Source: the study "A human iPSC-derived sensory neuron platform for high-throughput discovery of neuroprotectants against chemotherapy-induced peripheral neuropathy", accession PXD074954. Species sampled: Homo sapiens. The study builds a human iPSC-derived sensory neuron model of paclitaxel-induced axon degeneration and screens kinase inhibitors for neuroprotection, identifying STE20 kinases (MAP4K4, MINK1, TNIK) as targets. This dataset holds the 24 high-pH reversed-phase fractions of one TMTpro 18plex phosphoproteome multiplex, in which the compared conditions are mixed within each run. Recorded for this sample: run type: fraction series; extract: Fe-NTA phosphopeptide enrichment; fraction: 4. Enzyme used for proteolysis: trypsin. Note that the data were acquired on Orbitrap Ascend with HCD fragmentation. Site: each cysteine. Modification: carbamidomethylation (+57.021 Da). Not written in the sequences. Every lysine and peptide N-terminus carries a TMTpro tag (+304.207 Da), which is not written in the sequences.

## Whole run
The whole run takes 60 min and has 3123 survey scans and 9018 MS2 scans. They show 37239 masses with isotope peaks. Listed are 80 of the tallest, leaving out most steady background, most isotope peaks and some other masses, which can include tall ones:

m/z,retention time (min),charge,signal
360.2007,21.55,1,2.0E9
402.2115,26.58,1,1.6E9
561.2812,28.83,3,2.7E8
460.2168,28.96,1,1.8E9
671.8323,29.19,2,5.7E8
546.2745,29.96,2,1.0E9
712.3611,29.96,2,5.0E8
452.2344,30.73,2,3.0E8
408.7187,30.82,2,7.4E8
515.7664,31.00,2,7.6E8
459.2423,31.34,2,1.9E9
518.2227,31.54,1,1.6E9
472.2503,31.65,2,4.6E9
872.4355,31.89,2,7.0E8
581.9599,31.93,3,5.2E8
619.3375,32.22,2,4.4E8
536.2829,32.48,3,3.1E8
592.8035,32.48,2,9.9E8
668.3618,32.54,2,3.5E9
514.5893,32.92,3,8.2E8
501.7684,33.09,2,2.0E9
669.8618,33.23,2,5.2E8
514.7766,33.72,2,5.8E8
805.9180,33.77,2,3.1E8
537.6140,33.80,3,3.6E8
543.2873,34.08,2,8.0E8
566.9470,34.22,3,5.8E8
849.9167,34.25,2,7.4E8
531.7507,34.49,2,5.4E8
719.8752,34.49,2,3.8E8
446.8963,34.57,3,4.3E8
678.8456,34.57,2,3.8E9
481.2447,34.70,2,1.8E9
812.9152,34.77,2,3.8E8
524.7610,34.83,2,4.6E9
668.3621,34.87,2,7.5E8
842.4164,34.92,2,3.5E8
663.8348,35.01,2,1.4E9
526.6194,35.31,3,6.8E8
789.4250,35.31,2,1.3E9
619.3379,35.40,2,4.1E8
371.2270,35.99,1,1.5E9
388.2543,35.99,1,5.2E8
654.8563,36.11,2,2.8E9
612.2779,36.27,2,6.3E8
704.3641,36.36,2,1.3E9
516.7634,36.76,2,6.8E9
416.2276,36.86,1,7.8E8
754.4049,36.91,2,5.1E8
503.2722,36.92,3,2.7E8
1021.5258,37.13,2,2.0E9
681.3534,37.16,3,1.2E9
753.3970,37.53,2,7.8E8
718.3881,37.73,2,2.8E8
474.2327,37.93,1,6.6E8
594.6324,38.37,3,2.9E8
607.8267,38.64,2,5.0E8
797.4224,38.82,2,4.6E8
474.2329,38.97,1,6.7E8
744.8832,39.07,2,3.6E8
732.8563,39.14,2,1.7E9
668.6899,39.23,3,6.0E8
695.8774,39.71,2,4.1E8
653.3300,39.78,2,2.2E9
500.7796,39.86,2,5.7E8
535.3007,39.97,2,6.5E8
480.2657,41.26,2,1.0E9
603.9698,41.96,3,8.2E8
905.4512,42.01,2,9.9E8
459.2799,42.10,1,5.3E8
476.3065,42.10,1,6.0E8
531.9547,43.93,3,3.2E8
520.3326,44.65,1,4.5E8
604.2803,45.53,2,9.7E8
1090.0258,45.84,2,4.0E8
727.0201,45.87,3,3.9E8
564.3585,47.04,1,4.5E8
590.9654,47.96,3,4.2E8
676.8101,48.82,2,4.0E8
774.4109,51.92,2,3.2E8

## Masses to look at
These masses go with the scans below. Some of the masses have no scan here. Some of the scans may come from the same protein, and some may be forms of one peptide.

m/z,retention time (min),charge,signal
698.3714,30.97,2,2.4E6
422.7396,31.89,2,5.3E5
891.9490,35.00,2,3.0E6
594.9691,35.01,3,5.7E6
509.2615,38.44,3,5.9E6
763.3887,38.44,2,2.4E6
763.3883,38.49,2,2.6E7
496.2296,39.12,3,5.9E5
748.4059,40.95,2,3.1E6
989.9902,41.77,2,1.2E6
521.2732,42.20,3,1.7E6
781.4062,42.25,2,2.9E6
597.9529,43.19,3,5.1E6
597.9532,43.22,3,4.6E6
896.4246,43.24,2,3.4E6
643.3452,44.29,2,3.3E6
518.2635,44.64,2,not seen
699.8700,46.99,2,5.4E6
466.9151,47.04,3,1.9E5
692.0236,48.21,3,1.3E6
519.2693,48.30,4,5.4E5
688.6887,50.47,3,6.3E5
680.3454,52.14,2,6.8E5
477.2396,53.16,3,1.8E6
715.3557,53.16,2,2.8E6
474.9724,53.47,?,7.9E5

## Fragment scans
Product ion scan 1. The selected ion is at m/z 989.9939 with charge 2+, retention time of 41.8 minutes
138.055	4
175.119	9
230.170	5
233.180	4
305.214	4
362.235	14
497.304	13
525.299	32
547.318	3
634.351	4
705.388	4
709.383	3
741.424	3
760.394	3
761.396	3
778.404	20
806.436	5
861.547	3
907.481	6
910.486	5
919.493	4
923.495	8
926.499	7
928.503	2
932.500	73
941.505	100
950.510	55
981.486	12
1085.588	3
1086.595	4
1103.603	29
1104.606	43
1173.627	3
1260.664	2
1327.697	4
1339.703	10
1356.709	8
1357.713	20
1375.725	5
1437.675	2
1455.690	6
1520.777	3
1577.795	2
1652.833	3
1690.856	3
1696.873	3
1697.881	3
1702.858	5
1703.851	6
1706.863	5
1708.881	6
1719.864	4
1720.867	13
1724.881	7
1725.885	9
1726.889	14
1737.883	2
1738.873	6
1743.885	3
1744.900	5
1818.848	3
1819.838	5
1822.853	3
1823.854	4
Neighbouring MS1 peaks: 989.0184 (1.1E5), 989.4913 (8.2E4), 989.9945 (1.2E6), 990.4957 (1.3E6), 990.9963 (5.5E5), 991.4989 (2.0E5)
Fragment annotation: 175.12 is y1 +R, 547.32 is y5, 634.35 is y6 +S, 705.39 is y7 +A, 806.44 is y8 +T, 907.48 is y9 +T, 1103.60 is y11 +PV, 362.24 is b1 +G, 525.30 is b2 +Y, 709.38 is b4 +PS, 1085.59 is y11-H2O, 1356.71 is y14-H3PO4, 760.39 is y15-H3PO4^2, 778.40 is b5-H3PO4, 497.30 is a2, 981.49 is p-NH3^2, 305.21 is tag ion, 1086.60 is y11-H2O isotope
Peptide candidates:
1. GYPSS(+79.97)PVTTASGTTLR - 0.98
Source protein: Chromodomain-helicase-DNA-binding protein 8 (CHD8, Q9HCK8)

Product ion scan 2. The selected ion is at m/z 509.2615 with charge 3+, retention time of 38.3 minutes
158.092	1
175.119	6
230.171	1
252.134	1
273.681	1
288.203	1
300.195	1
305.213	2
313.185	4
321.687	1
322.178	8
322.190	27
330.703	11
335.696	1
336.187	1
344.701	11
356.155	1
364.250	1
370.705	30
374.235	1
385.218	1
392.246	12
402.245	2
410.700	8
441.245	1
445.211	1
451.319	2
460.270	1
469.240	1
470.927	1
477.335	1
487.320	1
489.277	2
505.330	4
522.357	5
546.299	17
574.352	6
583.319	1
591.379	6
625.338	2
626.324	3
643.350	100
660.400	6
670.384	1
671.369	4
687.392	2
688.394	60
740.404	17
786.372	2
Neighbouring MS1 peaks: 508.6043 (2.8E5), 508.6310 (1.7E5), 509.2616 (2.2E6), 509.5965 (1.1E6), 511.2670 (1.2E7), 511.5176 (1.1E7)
Fragment annotation: 175.12 is y1 +R, 288.20 is y2 +L, 402.25 is y3 +N, 489.28 is y4 +S, 546.30 is y5 +G, 643.35 is y6 +P, 322.18 is y6^2, 740.40 is y7 +P, 370.71 is y7^2, 392.25 is b1 +S, 505.33 is b2 +I, 786.37 is b4 +S(+79.97)N, 158.09 is y1-NH3, 385.22 is y3-NH3, 625.34 is y6-H2O, 626.32 is y6-NH3, 487.32 is b2-H2O, 574.35 is b3-H3PO4, 688.39 is b4-H3PO4, 364.25 is a1, 477.34 is a2, 252.13 is PPG internal, 356.16 is PGSN internal, 469.24 is PGSNL internal, 305.21 is tag ion
Peptide candidates:
1. SIS(+79.97)NPPGSNLR - 0.99
Source protein: Serine/threonine-protein kinase WNK1 (WNK1, Q9H4A3)

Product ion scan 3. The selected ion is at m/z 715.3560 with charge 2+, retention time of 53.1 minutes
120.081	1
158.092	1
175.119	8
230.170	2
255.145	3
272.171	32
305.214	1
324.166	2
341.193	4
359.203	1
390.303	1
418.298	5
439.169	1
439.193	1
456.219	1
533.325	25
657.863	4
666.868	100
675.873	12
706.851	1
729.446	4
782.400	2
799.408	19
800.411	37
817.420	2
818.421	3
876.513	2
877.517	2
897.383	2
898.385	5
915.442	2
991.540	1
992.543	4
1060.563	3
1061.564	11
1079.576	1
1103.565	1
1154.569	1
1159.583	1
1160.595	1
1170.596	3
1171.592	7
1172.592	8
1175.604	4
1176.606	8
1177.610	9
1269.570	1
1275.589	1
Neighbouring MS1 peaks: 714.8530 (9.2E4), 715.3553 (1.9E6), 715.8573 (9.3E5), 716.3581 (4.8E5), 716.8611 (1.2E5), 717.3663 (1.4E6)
Fragment annotation: 175.12 is y1 +R, 272.17 is y2 +P, 439.17 is y3 +S(+79.97), 897.38 is y7, 418.30 is b1 +L, 533.33 is b2 +D, 729.45 is b4 +PV, 876.51 is b5 +F, 991.54 is b6 +D, 158.09 is y1-NH3, 255.15 is y2-NH3, 341.19 is y3-H3PO4, 456.22 is y4-H3PO4, 799.41 is y7-H3PO4, 1060.56 is b7-H3PO4, 390.30 is a1, 120.08 is imm(F), 305.21 is tag ion
Peptide candidates:
1. LDPVFDS(+79.97)PR - 0.99
Source protein: SUN domain-containing protein 1 (SUN1, O94901)

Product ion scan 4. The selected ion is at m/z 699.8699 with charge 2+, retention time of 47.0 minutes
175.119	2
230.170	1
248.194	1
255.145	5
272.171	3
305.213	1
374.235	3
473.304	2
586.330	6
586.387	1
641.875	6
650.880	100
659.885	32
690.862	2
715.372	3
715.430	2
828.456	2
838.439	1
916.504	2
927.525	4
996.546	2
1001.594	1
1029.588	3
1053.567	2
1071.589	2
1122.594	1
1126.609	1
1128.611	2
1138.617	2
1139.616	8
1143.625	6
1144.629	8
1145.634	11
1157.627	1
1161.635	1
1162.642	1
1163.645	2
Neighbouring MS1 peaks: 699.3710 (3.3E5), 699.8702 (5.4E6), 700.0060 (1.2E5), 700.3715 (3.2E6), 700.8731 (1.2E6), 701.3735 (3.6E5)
Fragment annotation: 175.12 is y1 +R, 272.17 is y2 +P, 586.33 is y6, 715.37 is y7 +E, 828.46 is y8 +L, 927.53 is y9 +V, 255.15 is y2-NH3, 473.30 is b2-H3PO4, 586.39 is b3-H3PO4, 715.43 is b4-H3PO4, 916.50 is b7-H3PO4, 1029.59 is b8-H3PO4, 650.88 is p-H3PO4^2, 690.86 is p-H2O^2, 305.21 is tag ion
Peptide candidates:
1. S(+79.97)VLEGSGLPR - 0.99
Source protein: Tudor domain-containing protein 3 (TDRD3, Q9H7E2)

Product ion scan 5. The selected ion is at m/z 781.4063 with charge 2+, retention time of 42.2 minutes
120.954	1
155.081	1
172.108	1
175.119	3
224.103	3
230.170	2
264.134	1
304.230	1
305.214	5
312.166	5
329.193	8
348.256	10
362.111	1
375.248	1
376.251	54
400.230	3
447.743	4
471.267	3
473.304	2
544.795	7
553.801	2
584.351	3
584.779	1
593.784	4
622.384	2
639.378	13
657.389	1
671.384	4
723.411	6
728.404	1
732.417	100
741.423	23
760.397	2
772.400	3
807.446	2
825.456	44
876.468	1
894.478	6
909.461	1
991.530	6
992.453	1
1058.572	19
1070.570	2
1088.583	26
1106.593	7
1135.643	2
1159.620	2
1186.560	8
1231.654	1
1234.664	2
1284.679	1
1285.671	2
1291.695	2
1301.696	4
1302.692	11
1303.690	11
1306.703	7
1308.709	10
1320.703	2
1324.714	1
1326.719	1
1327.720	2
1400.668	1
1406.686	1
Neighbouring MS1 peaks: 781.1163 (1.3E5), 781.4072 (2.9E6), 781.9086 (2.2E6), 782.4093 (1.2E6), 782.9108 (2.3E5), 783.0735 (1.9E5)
Fragment annotation: 175.12 is y1 +R, 329.19 is y3 +PG, 400.23 is y4 +A, 471.27 is y5 +A, 584.35 is y6 +L, 671.38 is y7 +S, 728.40 is y8 +G, 825.46 is y9 +P, 992.45 is y10 +S(+79.97), 1186.56 is y12 +PP, 593.78 is y12^2, 376.25 is b1 +A, 473.30 is b2 +P, 312.17 is y3-NH3, 807.45 is y9-H2O, 894.48 is y10-H3PO4, 447.74 is y10-H3PO4^2, 991.53 is y11-H3PO4, 1088.58 is y12-H3PO4, 544.80 is y12-H3PO4^2, 584.78 is y12-H2O^2, 639.38 is b4-H3PO4, 1135.64 is b10-H3PO4, 348.26 is a1, 732.42 is p-H3PO4^2, 772.40 is p-H2O^2, 155.08 is PG internal, 362.11 is PPS(+79.97) internal, 305.21 is tag ion
Peptide candidates:
1. APPS(+79.97)PGSLAAPGR - 0.99
Source protein: Microtubule cross-linking factor 1 (MTCL1, Q9Y4B5)

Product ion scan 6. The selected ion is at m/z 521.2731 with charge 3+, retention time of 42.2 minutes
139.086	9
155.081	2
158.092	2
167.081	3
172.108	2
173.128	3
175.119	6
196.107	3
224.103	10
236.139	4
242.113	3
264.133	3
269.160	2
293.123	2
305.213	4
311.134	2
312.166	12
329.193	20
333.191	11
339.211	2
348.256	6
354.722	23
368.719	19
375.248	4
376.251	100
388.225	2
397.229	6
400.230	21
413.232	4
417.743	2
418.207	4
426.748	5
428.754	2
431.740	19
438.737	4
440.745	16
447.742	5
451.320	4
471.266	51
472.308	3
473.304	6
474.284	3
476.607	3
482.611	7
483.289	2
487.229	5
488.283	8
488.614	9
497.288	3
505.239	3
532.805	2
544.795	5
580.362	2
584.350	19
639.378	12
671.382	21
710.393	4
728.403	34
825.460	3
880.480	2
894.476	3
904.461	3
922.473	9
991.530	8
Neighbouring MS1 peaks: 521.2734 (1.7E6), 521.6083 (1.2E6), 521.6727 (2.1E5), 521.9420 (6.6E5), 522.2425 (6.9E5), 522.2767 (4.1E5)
Same neutral mass as scan 5, at another charge and at about the same time. The peaks in common include that scan's y1, y3, y4, y5, y6, y7, y8 and y9.
Fragment annotation: 175.12 is y1 +R, 329.19 is y3 +PG, 400.23 is y4 +A, 471.27 is y5 +A, 236.14 is y5^2, 584.35 is y6 +L, 671.38 is y7 +S, 728.40 is y8 +G, 825.46 is y9 +P, 413.23 is y9^2, 376.25 is b1 +A, 473.30 is b2 +P, 158.09 is y1-NH3, 312.17 is y3-NH3, 710.39 is y8-H2O, 894.48 is y10-H3PO4, 447.74 is y10-H3PO4^2, 991.53 is y11-H3PO4, 544.80 is y12-H3PO4^2, 639.38 is b4-H3PO4, 880.48 is b7-H3PO4, 348.26 is a1, 488.61 is p-H3PO4^3, 155.08 is PG internal, 224.10 is PGS-H2O internal, 242.11 is PGS internal, 305.21 is tag ion
Peptide candidates:
1. APPS(+79.97)PGSLAAPGR - 0.99
Source protein: Microtubule cross-linking factor 1 (MTCL1, Q9Y4B5)

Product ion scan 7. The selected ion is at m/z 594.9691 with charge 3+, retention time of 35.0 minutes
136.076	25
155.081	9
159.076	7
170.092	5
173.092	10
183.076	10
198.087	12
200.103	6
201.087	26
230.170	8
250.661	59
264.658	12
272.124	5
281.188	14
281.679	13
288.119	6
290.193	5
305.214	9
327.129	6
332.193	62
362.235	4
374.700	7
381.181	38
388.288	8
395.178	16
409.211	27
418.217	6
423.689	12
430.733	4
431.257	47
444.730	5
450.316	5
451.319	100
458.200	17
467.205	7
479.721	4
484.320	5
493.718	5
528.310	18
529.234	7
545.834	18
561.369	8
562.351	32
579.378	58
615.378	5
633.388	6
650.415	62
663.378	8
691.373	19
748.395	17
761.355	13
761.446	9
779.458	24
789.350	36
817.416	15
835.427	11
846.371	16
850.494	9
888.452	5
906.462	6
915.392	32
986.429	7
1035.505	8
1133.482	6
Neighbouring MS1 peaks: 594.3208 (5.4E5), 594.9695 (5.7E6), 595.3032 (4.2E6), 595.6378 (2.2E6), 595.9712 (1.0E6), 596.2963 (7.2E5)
Fragment annotation: 451.32 is y1 +K, 579.38 is y2 +Q, 290.19 is y2^2, 650.42 is y3 +A, 779.46 is y4 +E, 850.49 is y5 +A, 362.24 is b1 +G, 529.23 is b2 +S(+79.97), 789.35 is b4 +PY, 846.37 is b5 +G, 1133.48 is b8 +SAE, 561.37 is y2-H2O, 562.35 is y2-NH3, 281.68 is y2-NH3^2, 633.39 is y3-NH3, 761.45 is y4-H2O, 431.26 is b2-H3PO4, 528.31 is b3-H3PO4, 691.37 is b4-H3PO4, 748.40 is b5-H3PO4, 835.43 is b6-H3PO4, 915.39 is b6-H2O, 906.46 is b7-H3PO4, 986.43 is b7-H2O, 1035.51 is b8-H3PO4, 761.36 is a4, 159.08 is SA internal, 173.09 is AE-CO internal, 183.08 is AE-H2O internal, 200.10 is AQ internal, 201.09 is AE internal, 272.12 is AEA internal, 288.12 is SAE internal, 136.08 is imm(Y), 305.21 is tag ion
Peptide candidates:
1. GS(+79.97)PYGSAEAQK - 0.99
Source protein: Discoidin, CUB and LCCL domain-containing protein 1 (DCBLD1, Q8N8Z6)

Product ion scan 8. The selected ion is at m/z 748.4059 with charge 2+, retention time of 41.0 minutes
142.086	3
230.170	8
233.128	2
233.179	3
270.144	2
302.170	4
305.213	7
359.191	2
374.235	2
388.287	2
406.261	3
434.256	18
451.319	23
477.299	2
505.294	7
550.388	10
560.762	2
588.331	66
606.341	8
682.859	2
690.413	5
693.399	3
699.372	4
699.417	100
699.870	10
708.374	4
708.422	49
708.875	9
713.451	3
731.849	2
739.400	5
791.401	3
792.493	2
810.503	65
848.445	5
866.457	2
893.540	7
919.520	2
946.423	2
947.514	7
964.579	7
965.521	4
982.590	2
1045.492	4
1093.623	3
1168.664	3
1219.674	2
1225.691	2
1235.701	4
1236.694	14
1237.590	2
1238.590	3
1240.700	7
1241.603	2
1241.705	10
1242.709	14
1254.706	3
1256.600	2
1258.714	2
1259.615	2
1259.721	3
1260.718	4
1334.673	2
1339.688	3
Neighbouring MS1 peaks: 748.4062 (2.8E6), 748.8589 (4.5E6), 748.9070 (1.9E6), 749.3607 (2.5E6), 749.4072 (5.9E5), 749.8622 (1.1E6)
Fragment annotation: 451.32 is y1 +K, 550.39 is y2 +V, 713.45 is y3 +Y, 810.50 is y4 +P, 434.26 is b1 +E, 505.29 is b2 +A, 946.42 is b5 +T(+79.97)PY, 1045.49 is b6 +V, 792.49 is y4-H2O, 893.54 is y5-H3PO4, 964.58 is y6-H3PO4, 588.33 is b3-H3PO4, 848.45 is b5-H3PO4, 947.51 is b6-H3PO4, 406.26 is a1, 477.30 is a2, 699.42 is p-H3PO4^2, 739.40 is p-H2O^2, 305.21 is tag ion
Peptide candidates:
1. EAT(+79.97)PYVK - 0.99
Source protein: Beta-1-syntrophin (SNTB1, Q13884)

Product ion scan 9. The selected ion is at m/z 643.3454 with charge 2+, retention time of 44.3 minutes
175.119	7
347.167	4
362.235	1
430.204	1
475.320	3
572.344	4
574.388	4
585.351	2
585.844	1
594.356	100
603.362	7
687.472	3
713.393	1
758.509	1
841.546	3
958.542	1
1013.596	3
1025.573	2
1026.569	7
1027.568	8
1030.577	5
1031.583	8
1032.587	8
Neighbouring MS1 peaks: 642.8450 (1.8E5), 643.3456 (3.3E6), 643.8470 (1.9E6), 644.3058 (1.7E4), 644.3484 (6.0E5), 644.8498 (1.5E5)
Fragment annotation: 175.12 is y1 +R, 347.17 is y3 +GD, 362.24 is b1 +G, 475.32 is b2 +I, 574.39 is b3 +V, 687.47 is b4 +I, 758.51 is b5 +A, 430.20 is y4-H3PO4, 713.39 is y7-H3PO4, 841.55 is b6-H3PO4, 1013.60 is b8-H3PO4, 594.36 is p-H3PO4^2
Peptide candidates:
1. GIVIAT(+79.97)GDR - 0.99
Source protein: Sodium/potassium-transporting ATPase subunit alpha-2 (ATP1A2, P50993)

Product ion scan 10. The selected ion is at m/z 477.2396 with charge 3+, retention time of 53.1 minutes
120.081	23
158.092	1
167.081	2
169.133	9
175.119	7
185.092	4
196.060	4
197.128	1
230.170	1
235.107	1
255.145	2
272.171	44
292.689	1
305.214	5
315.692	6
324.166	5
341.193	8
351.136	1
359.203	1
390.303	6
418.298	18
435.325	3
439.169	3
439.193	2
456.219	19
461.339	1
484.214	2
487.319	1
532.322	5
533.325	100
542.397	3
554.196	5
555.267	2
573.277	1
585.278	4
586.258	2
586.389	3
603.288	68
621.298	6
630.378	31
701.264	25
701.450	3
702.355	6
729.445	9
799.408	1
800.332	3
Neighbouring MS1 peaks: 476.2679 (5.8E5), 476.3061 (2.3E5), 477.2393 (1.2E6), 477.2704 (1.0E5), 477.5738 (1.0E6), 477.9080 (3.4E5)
The same neutral mass as scan 3, in a different charge state and at about the same time. Shared peaks include scan 3's b1, b2, b4, y1, y2 and y3.
Fragment annotation: 175.12 is y1 +R, 272.17 is y2 +P, 439.17 is y3 +S(+79.97), 554.20 is y4 +D, 701.26 is y5 +F, 351.14 is y5^2, 800.33 is y6 +V, 418.30 is b1 +L, 533.33 is b2 +D, 630.38 is b3 +P, 729.45 is b4 +V, 158.09 is y1-NH3, 255.15 is y2-NH3, 341.19 is y3-H3PO4, 456.22 is y4-H3PO4, 603.29 is y5-H3PO4, 702.36 is y6-H3PO4, 799.41 is y7-H3PO4, 390.30 is a1, 701.45 is a4, 169.13 is PV-CO internal, 197.13 is PV internal, 120.08 is imm(F), 305.21 is tag ion
Peptide candidates:
1. LDPVFDS(+79.97)PR - 0.99
Source protein: SUN domain-containing protein 1 (SUN1, O94901)

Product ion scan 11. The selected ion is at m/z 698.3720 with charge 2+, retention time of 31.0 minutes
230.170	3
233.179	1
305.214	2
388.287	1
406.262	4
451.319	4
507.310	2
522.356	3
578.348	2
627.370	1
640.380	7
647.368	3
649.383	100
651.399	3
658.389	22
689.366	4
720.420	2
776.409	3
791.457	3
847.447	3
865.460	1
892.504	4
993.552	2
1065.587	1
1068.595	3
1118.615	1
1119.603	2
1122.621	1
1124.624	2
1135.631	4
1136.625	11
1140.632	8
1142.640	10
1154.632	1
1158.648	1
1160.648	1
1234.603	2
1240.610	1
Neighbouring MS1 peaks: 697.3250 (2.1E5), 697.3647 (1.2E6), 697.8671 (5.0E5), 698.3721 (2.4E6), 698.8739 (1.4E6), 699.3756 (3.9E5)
Fragment annotation: 451.32 is y1 +K, 522.36 is y2 +A, 651.40 is y3 +E, 406.26 is b1 +T, 507.31 is b2 +T, 578.35 is b3 +A, 720.42 is y4-H3PO4, 791.46 is y5-H3PO4, 892.50 is y6-H3PO4, 647.37 is b4-H3PO4, 776.41 is b5-H3PO4, 847.45 is b6-H3PO4, 649.38 is p-H3PO4^2, 689.37 is p-H2O^2, 305.21 is tag ion
Peptide candidates:
1. TTAS(+79.97)EAK - 0.99
Source protein: Serine/threonine-protein kinase WNK1 (WNK1, Q9H4A3)

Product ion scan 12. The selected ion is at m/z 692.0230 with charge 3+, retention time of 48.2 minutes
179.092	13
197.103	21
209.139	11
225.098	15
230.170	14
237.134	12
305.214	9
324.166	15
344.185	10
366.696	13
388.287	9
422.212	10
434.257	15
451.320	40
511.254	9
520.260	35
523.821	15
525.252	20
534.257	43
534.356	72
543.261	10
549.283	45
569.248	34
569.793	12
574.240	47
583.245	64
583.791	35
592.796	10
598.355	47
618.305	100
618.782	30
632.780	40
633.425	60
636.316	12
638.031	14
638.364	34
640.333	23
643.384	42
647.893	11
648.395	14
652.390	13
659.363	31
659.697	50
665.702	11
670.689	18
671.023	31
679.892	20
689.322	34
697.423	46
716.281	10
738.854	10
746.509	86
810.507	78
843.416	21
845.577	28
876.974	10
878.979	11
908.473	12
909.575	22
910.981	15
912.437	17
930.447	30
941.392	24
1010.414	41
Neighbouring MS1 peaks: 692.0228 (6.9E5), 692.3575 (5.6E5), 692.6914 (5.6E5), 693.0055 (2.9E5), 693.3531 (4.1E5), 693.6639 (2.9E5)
Fragment annotation: 451.32 is y1 +K, 598.36 is y2 +M(+15.99), 697.42 is y3 +V, 810.51 is y4 +L, 909.58 is y5 +V, 523.82 is y6^2 +H, 679.89 is y9^2 +PQS, 434.26 is b1 +E, 549.28 is b2 +D, 716.28 is b3 +S(+79.97), 941.39 is b5 +PQ, 583.25 is b7^2 +SH, 632.78 is b8^2 +V, 689.32 is b9^2 +L, 738.85 is b10^2 +V, 534.36 is y2-CH4SO, 633.43 is y3-CH4SO, 746.51 is y4-CH4SO, 845.58 is y5-CH4SO, 647.89 is y9-CH4SO^2, 618.31 is b3-H3PO4, 843.42 is b5-H3PO4, 930.45 is b6-H3PO4, 1010.41 is b6-H2O, 534.26 is b7-H3PO4^2, 574.24 is b7-H2O^2, 583.79 is b8-H3PO4^2, 640.33 is b9-H3PO4^2, 659.36 is p-H3PO4^3, 670.69 is p-CH4SO^3, 197.10 is SH-CO internal, 209.14 is HV-CO internal, 225.10 is SH internal, 237.13 is HV internal, 324.17 is SHV internal, 305.21 is tag ion, 648.40 is y9-CH4SO^2 isotope, 659.70 is p-H3PO4^3 isotope, 671.02 is p-CH4SO^3 isotope
Peptide candidates:
1. EDS(+79.97)PQSHVLVM(+15.99)K - 0.99
Source protein: Sodium/potassium-transporting ATPase subunit alpha-2 (ATP1A2, P50993)

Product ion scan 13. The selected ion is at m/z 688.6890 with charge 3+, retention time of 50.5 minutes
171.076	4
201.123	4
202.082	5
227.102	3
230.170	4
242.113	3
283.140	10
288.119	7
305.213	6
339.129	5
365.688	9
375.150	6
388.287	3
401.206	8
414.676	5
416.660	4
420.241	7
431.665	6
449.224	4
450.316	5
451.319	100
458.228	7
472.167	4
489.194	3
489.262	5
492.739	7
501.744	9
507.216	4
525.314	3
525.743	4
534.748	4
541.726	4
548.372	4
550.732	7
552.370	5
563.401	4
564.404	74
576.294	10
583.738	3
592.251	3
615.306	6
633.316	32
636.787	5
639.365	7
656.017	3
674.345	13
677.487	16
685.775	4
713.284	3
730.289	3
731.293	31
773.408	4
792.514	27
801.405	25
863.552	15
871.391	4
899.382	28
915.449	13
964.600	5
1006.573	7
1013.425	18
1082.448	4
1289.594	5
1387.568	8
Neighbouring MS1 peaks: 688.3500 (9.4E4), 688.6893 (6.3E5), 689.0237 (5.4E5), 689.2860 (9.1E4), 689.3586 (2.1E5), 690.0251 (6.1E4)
Fragment annotation: 451.32 is y1 +K, 564.40 is y2 +L, 677.49 is y3 +L, 792.51 is y4 +D, 863.55 is y5 +A, 964.60 is y6 +T, 420.24 is b1 +D, 731.29 is b4 +S(+79.97)SG, 899.38 is b6 +PA, 1013.43 is b7 +N, 1387.57 is b11, 489.26 is b2-H3PO4, 576.29 is b3-H3PO4, 633.32 is b4-H3PO4, 713.28 is b4-H2O, 801.41 is b6-H3PO4, 915.45 is b7-H3PO4, 1082.45 is b8-H2O, 1289.59 is b11-H3PO4, 871.39 is a6, 202.08 is NS internal, 242.11 is SGP internal, 283.14 is PAN internal, 288.12 is TAD internal, 375.15 is STAD internal, 401.21 is TADL internal, 305.21 is tag ion
Peptide candidates:
1. DS(+79.97)SGPANSTADLLK - 0.85
2. DSS(+79.97)GPANSTADLLK - 0.10
Source protein: Tensin-1 (TNS1, Q9HBL0)

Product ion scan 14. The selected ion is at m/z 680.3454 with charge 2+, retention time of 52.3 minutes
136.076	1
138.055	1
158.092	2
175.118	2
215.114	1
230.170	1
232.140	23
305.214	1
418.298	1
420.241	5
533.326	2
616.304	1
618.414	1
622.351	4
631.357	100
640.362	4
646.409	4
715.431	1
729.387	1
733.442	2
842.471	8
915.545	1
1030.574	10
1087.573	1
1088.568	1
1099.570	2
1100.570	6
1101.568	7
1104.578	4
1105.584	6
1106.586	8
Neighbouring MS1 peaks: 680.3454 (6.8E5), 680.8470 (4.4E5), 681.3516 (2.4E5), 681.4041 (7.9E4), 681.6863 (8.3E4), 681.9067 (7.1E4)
Fragment annotation: 175.12 is y1 +R, 232.14 is y2 +G, 420.24 is b1 +D, 533.33 is b2 +L, 646.41 is b3 +L, 733.44 is b4 +S, 158.09 is y1-NH3, 215.11 is y2-NH3, 616.30 is y6-H3PO4, 729.39 is y7-H3PO4, 842.47 is y8-H3PO4, 715.43 is b4-H2O, 915.55 is b6-H3PO4, 1030.57 is b7-H3PO4, 618.41 is a3, 631.36 is p-H3PO4^2, 305.21 is tag ion
Peptide candidates:
1. DLLSIS(+79.97)DGR - 0.95
Source protein: Myeloid leukemia factor 1 (MLF1, P58340)

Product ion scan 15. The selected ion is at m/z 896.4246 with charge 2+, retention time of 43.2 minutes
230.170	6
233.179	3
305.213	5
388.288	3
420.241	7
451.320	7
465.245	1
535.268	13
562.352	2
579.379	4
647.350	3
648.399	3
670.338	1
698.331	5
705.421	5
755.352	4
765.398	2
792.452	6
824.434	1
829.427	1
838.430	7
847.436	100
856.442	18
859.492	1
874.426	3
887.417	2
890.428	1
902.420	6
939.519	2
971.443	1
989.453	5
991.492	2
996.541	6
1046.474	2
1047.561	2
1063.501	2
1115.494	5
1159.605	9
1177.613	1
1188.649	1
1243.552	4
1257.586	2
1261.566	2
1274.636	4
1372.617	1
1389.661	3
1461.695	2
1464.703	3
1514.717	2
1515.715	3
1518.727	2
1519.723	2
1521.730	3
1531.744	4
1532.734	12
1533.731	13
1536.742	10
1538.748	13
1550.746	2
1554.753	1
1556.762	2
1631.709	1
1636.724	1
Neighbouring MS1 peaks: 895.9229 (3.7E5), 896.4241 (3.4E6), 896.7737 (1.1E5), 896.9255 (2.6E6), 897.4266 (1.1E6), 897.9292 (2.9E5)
Fragment annotation: 451.32 is y1 +K, 579.38 is y2 +Q, 890.43 is y5 +SGS(+79.97), 1257.59 is y8 +YGF, 1372.62 is y9 +D, 420.24 is b1 +D, 535.27 is b2 +D, 698.33 is b3 +Y, 755.35 is b4 +G, 902.42 is b5 +F, 989.45 is b6 +S, 1046.47 is b7 +G, 562.35 is y2-NH3, 648.40 is y3-H3PO4, 705.42 is y4-H3PO4, 792.45 is y5-H3PO4, 939.52 is y6-H3PO4, 996.54 is y7-H3PO4, 1159.61 is y8-H3PO4, 1274.64 is y9-H3PO4, 971.44 is b6-H2O, 1115.49 is b8-H3PO4, 1243.55 is b9-H3PO4, 670.34 is a3, 874.43 is a5, 847.44 is p-H3PO4^2, 887.42 is p-H2O^2, 305.21 is tag ion
Peptide candidates:
1. DDYGFSGS(+79.97)QK - 0.99
Source protein: Serine/threonine-protein kinase WNK1 (WNK1, Q9H4A3)

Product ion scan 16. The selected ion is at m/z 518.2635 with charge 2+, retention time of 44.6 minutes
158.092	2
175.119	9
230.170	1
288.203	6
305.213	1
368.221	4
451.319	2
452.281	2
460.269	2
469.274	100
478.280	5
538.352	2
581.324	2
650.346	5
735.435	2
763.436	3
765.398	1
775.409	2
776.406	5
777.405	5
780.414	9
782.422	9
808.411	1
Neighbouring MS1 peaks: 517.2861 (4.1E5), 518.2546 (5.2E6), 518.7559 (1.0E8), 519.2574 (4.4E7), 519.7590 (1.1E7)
Fragment annotation: no assignments
Peptide candidates: none found

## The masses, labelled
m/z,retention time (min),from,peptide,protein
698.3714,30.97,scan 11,TTAS(+79.97)EAK,WNK1
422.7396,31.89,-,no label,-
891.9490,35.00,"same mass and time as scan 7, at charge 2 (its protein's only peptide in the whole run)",GS(+79.97)PYGSAEAQK,DCBLD1 (rests on one peptide)
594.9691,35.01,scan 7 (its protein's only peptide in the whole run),GS(+79.97)PYGSAEAQK,DCBLD1 (rests on one peptide)
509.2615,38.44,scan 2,SIS(+79.97)NPPGSNLR,WNK1
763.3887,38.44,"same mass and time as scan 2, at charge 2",SIS(+79.97)NPPGSNLR,WNK1
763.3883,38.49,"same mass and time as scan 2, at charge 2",SIS(+79.97)NPPGSNLR,WNK1
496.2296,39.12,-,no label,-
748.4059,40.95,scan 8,EAT(+79.97)PYVK,SNTB1
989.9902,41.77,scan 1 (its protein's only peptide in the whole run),GYPSS(+79.97)PVTTASGTTLR,CHD8 (rests on one peptide)
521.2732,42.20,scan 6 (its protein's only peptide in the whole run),APPS(+79.97)PGSLAAPGR,MTCL1 (rests on one peptide)
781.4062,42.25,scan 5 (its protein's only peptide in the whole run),APPS(+79.97)PGSLAAPGR,MTCL1 (rests on one peptide)
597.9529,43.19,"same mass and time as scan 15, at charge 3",DDYGFSGS(+79.97)QK,WNK1
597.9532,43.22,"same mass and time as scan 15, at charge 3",DDYGFSGS(+79.97)QK,WNK1
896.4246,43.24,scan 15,DDYGFSGS(+79.97)QK,WNK1
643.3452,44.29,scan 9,GIVIAT(+79.97)GDR,ATP1A2
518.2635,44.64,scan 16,no label,-
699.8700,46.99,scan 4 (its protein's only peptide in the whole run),S(+79.97)VLEGSGLPR,TDRD3 (rests on one peptide)
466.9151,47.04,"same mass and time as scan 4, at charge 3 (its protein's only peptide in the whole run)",S(+79.97)VLEGSGLPR,TDRD3 (rests on one peptide)
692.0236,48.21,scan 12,EDS(+79.97)PQSHVLVM(+15.99)K,ATP1A2
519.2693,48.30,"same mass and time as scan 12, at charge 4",EDS(+79.97)PQSHVLVM(+15.99)K,ATP1A2
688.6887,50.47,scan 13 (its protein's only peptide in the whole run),DS(+79.97)SGPANSTADLLK (site uncertain),TNS1 (rests on one peptide)
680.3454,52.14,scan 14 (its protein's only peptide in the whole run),DLLSIS(+79.97)DGR,MLF1 (rests on one peptide)
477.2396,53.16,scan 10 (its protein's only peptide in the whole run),LDPVFDS(+79.97)PR,SUN1 (rests on one peptide)
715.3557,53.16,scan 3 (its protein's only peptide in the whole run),LDPVFDS(+79.97)PR,SUN1 (rests on one peptide)
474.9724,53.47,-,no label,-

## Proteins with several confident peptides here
- Scans 2, 11 and 15: 3 peptides of Serine/threonine-protein kinase WNK1 (WNK1, Q9H4A3). These scans cover residues 1213-1222, 1928-1934 and 2370-2380 of its 2382 residues.
- Scans 9 and 12: 2 peptides of Sodium/potassium-transporting ATPase subunit alpha-2 (ATP1A2, P50993). These scans cover residues 254-262 and 494-505 of its 1020 residues.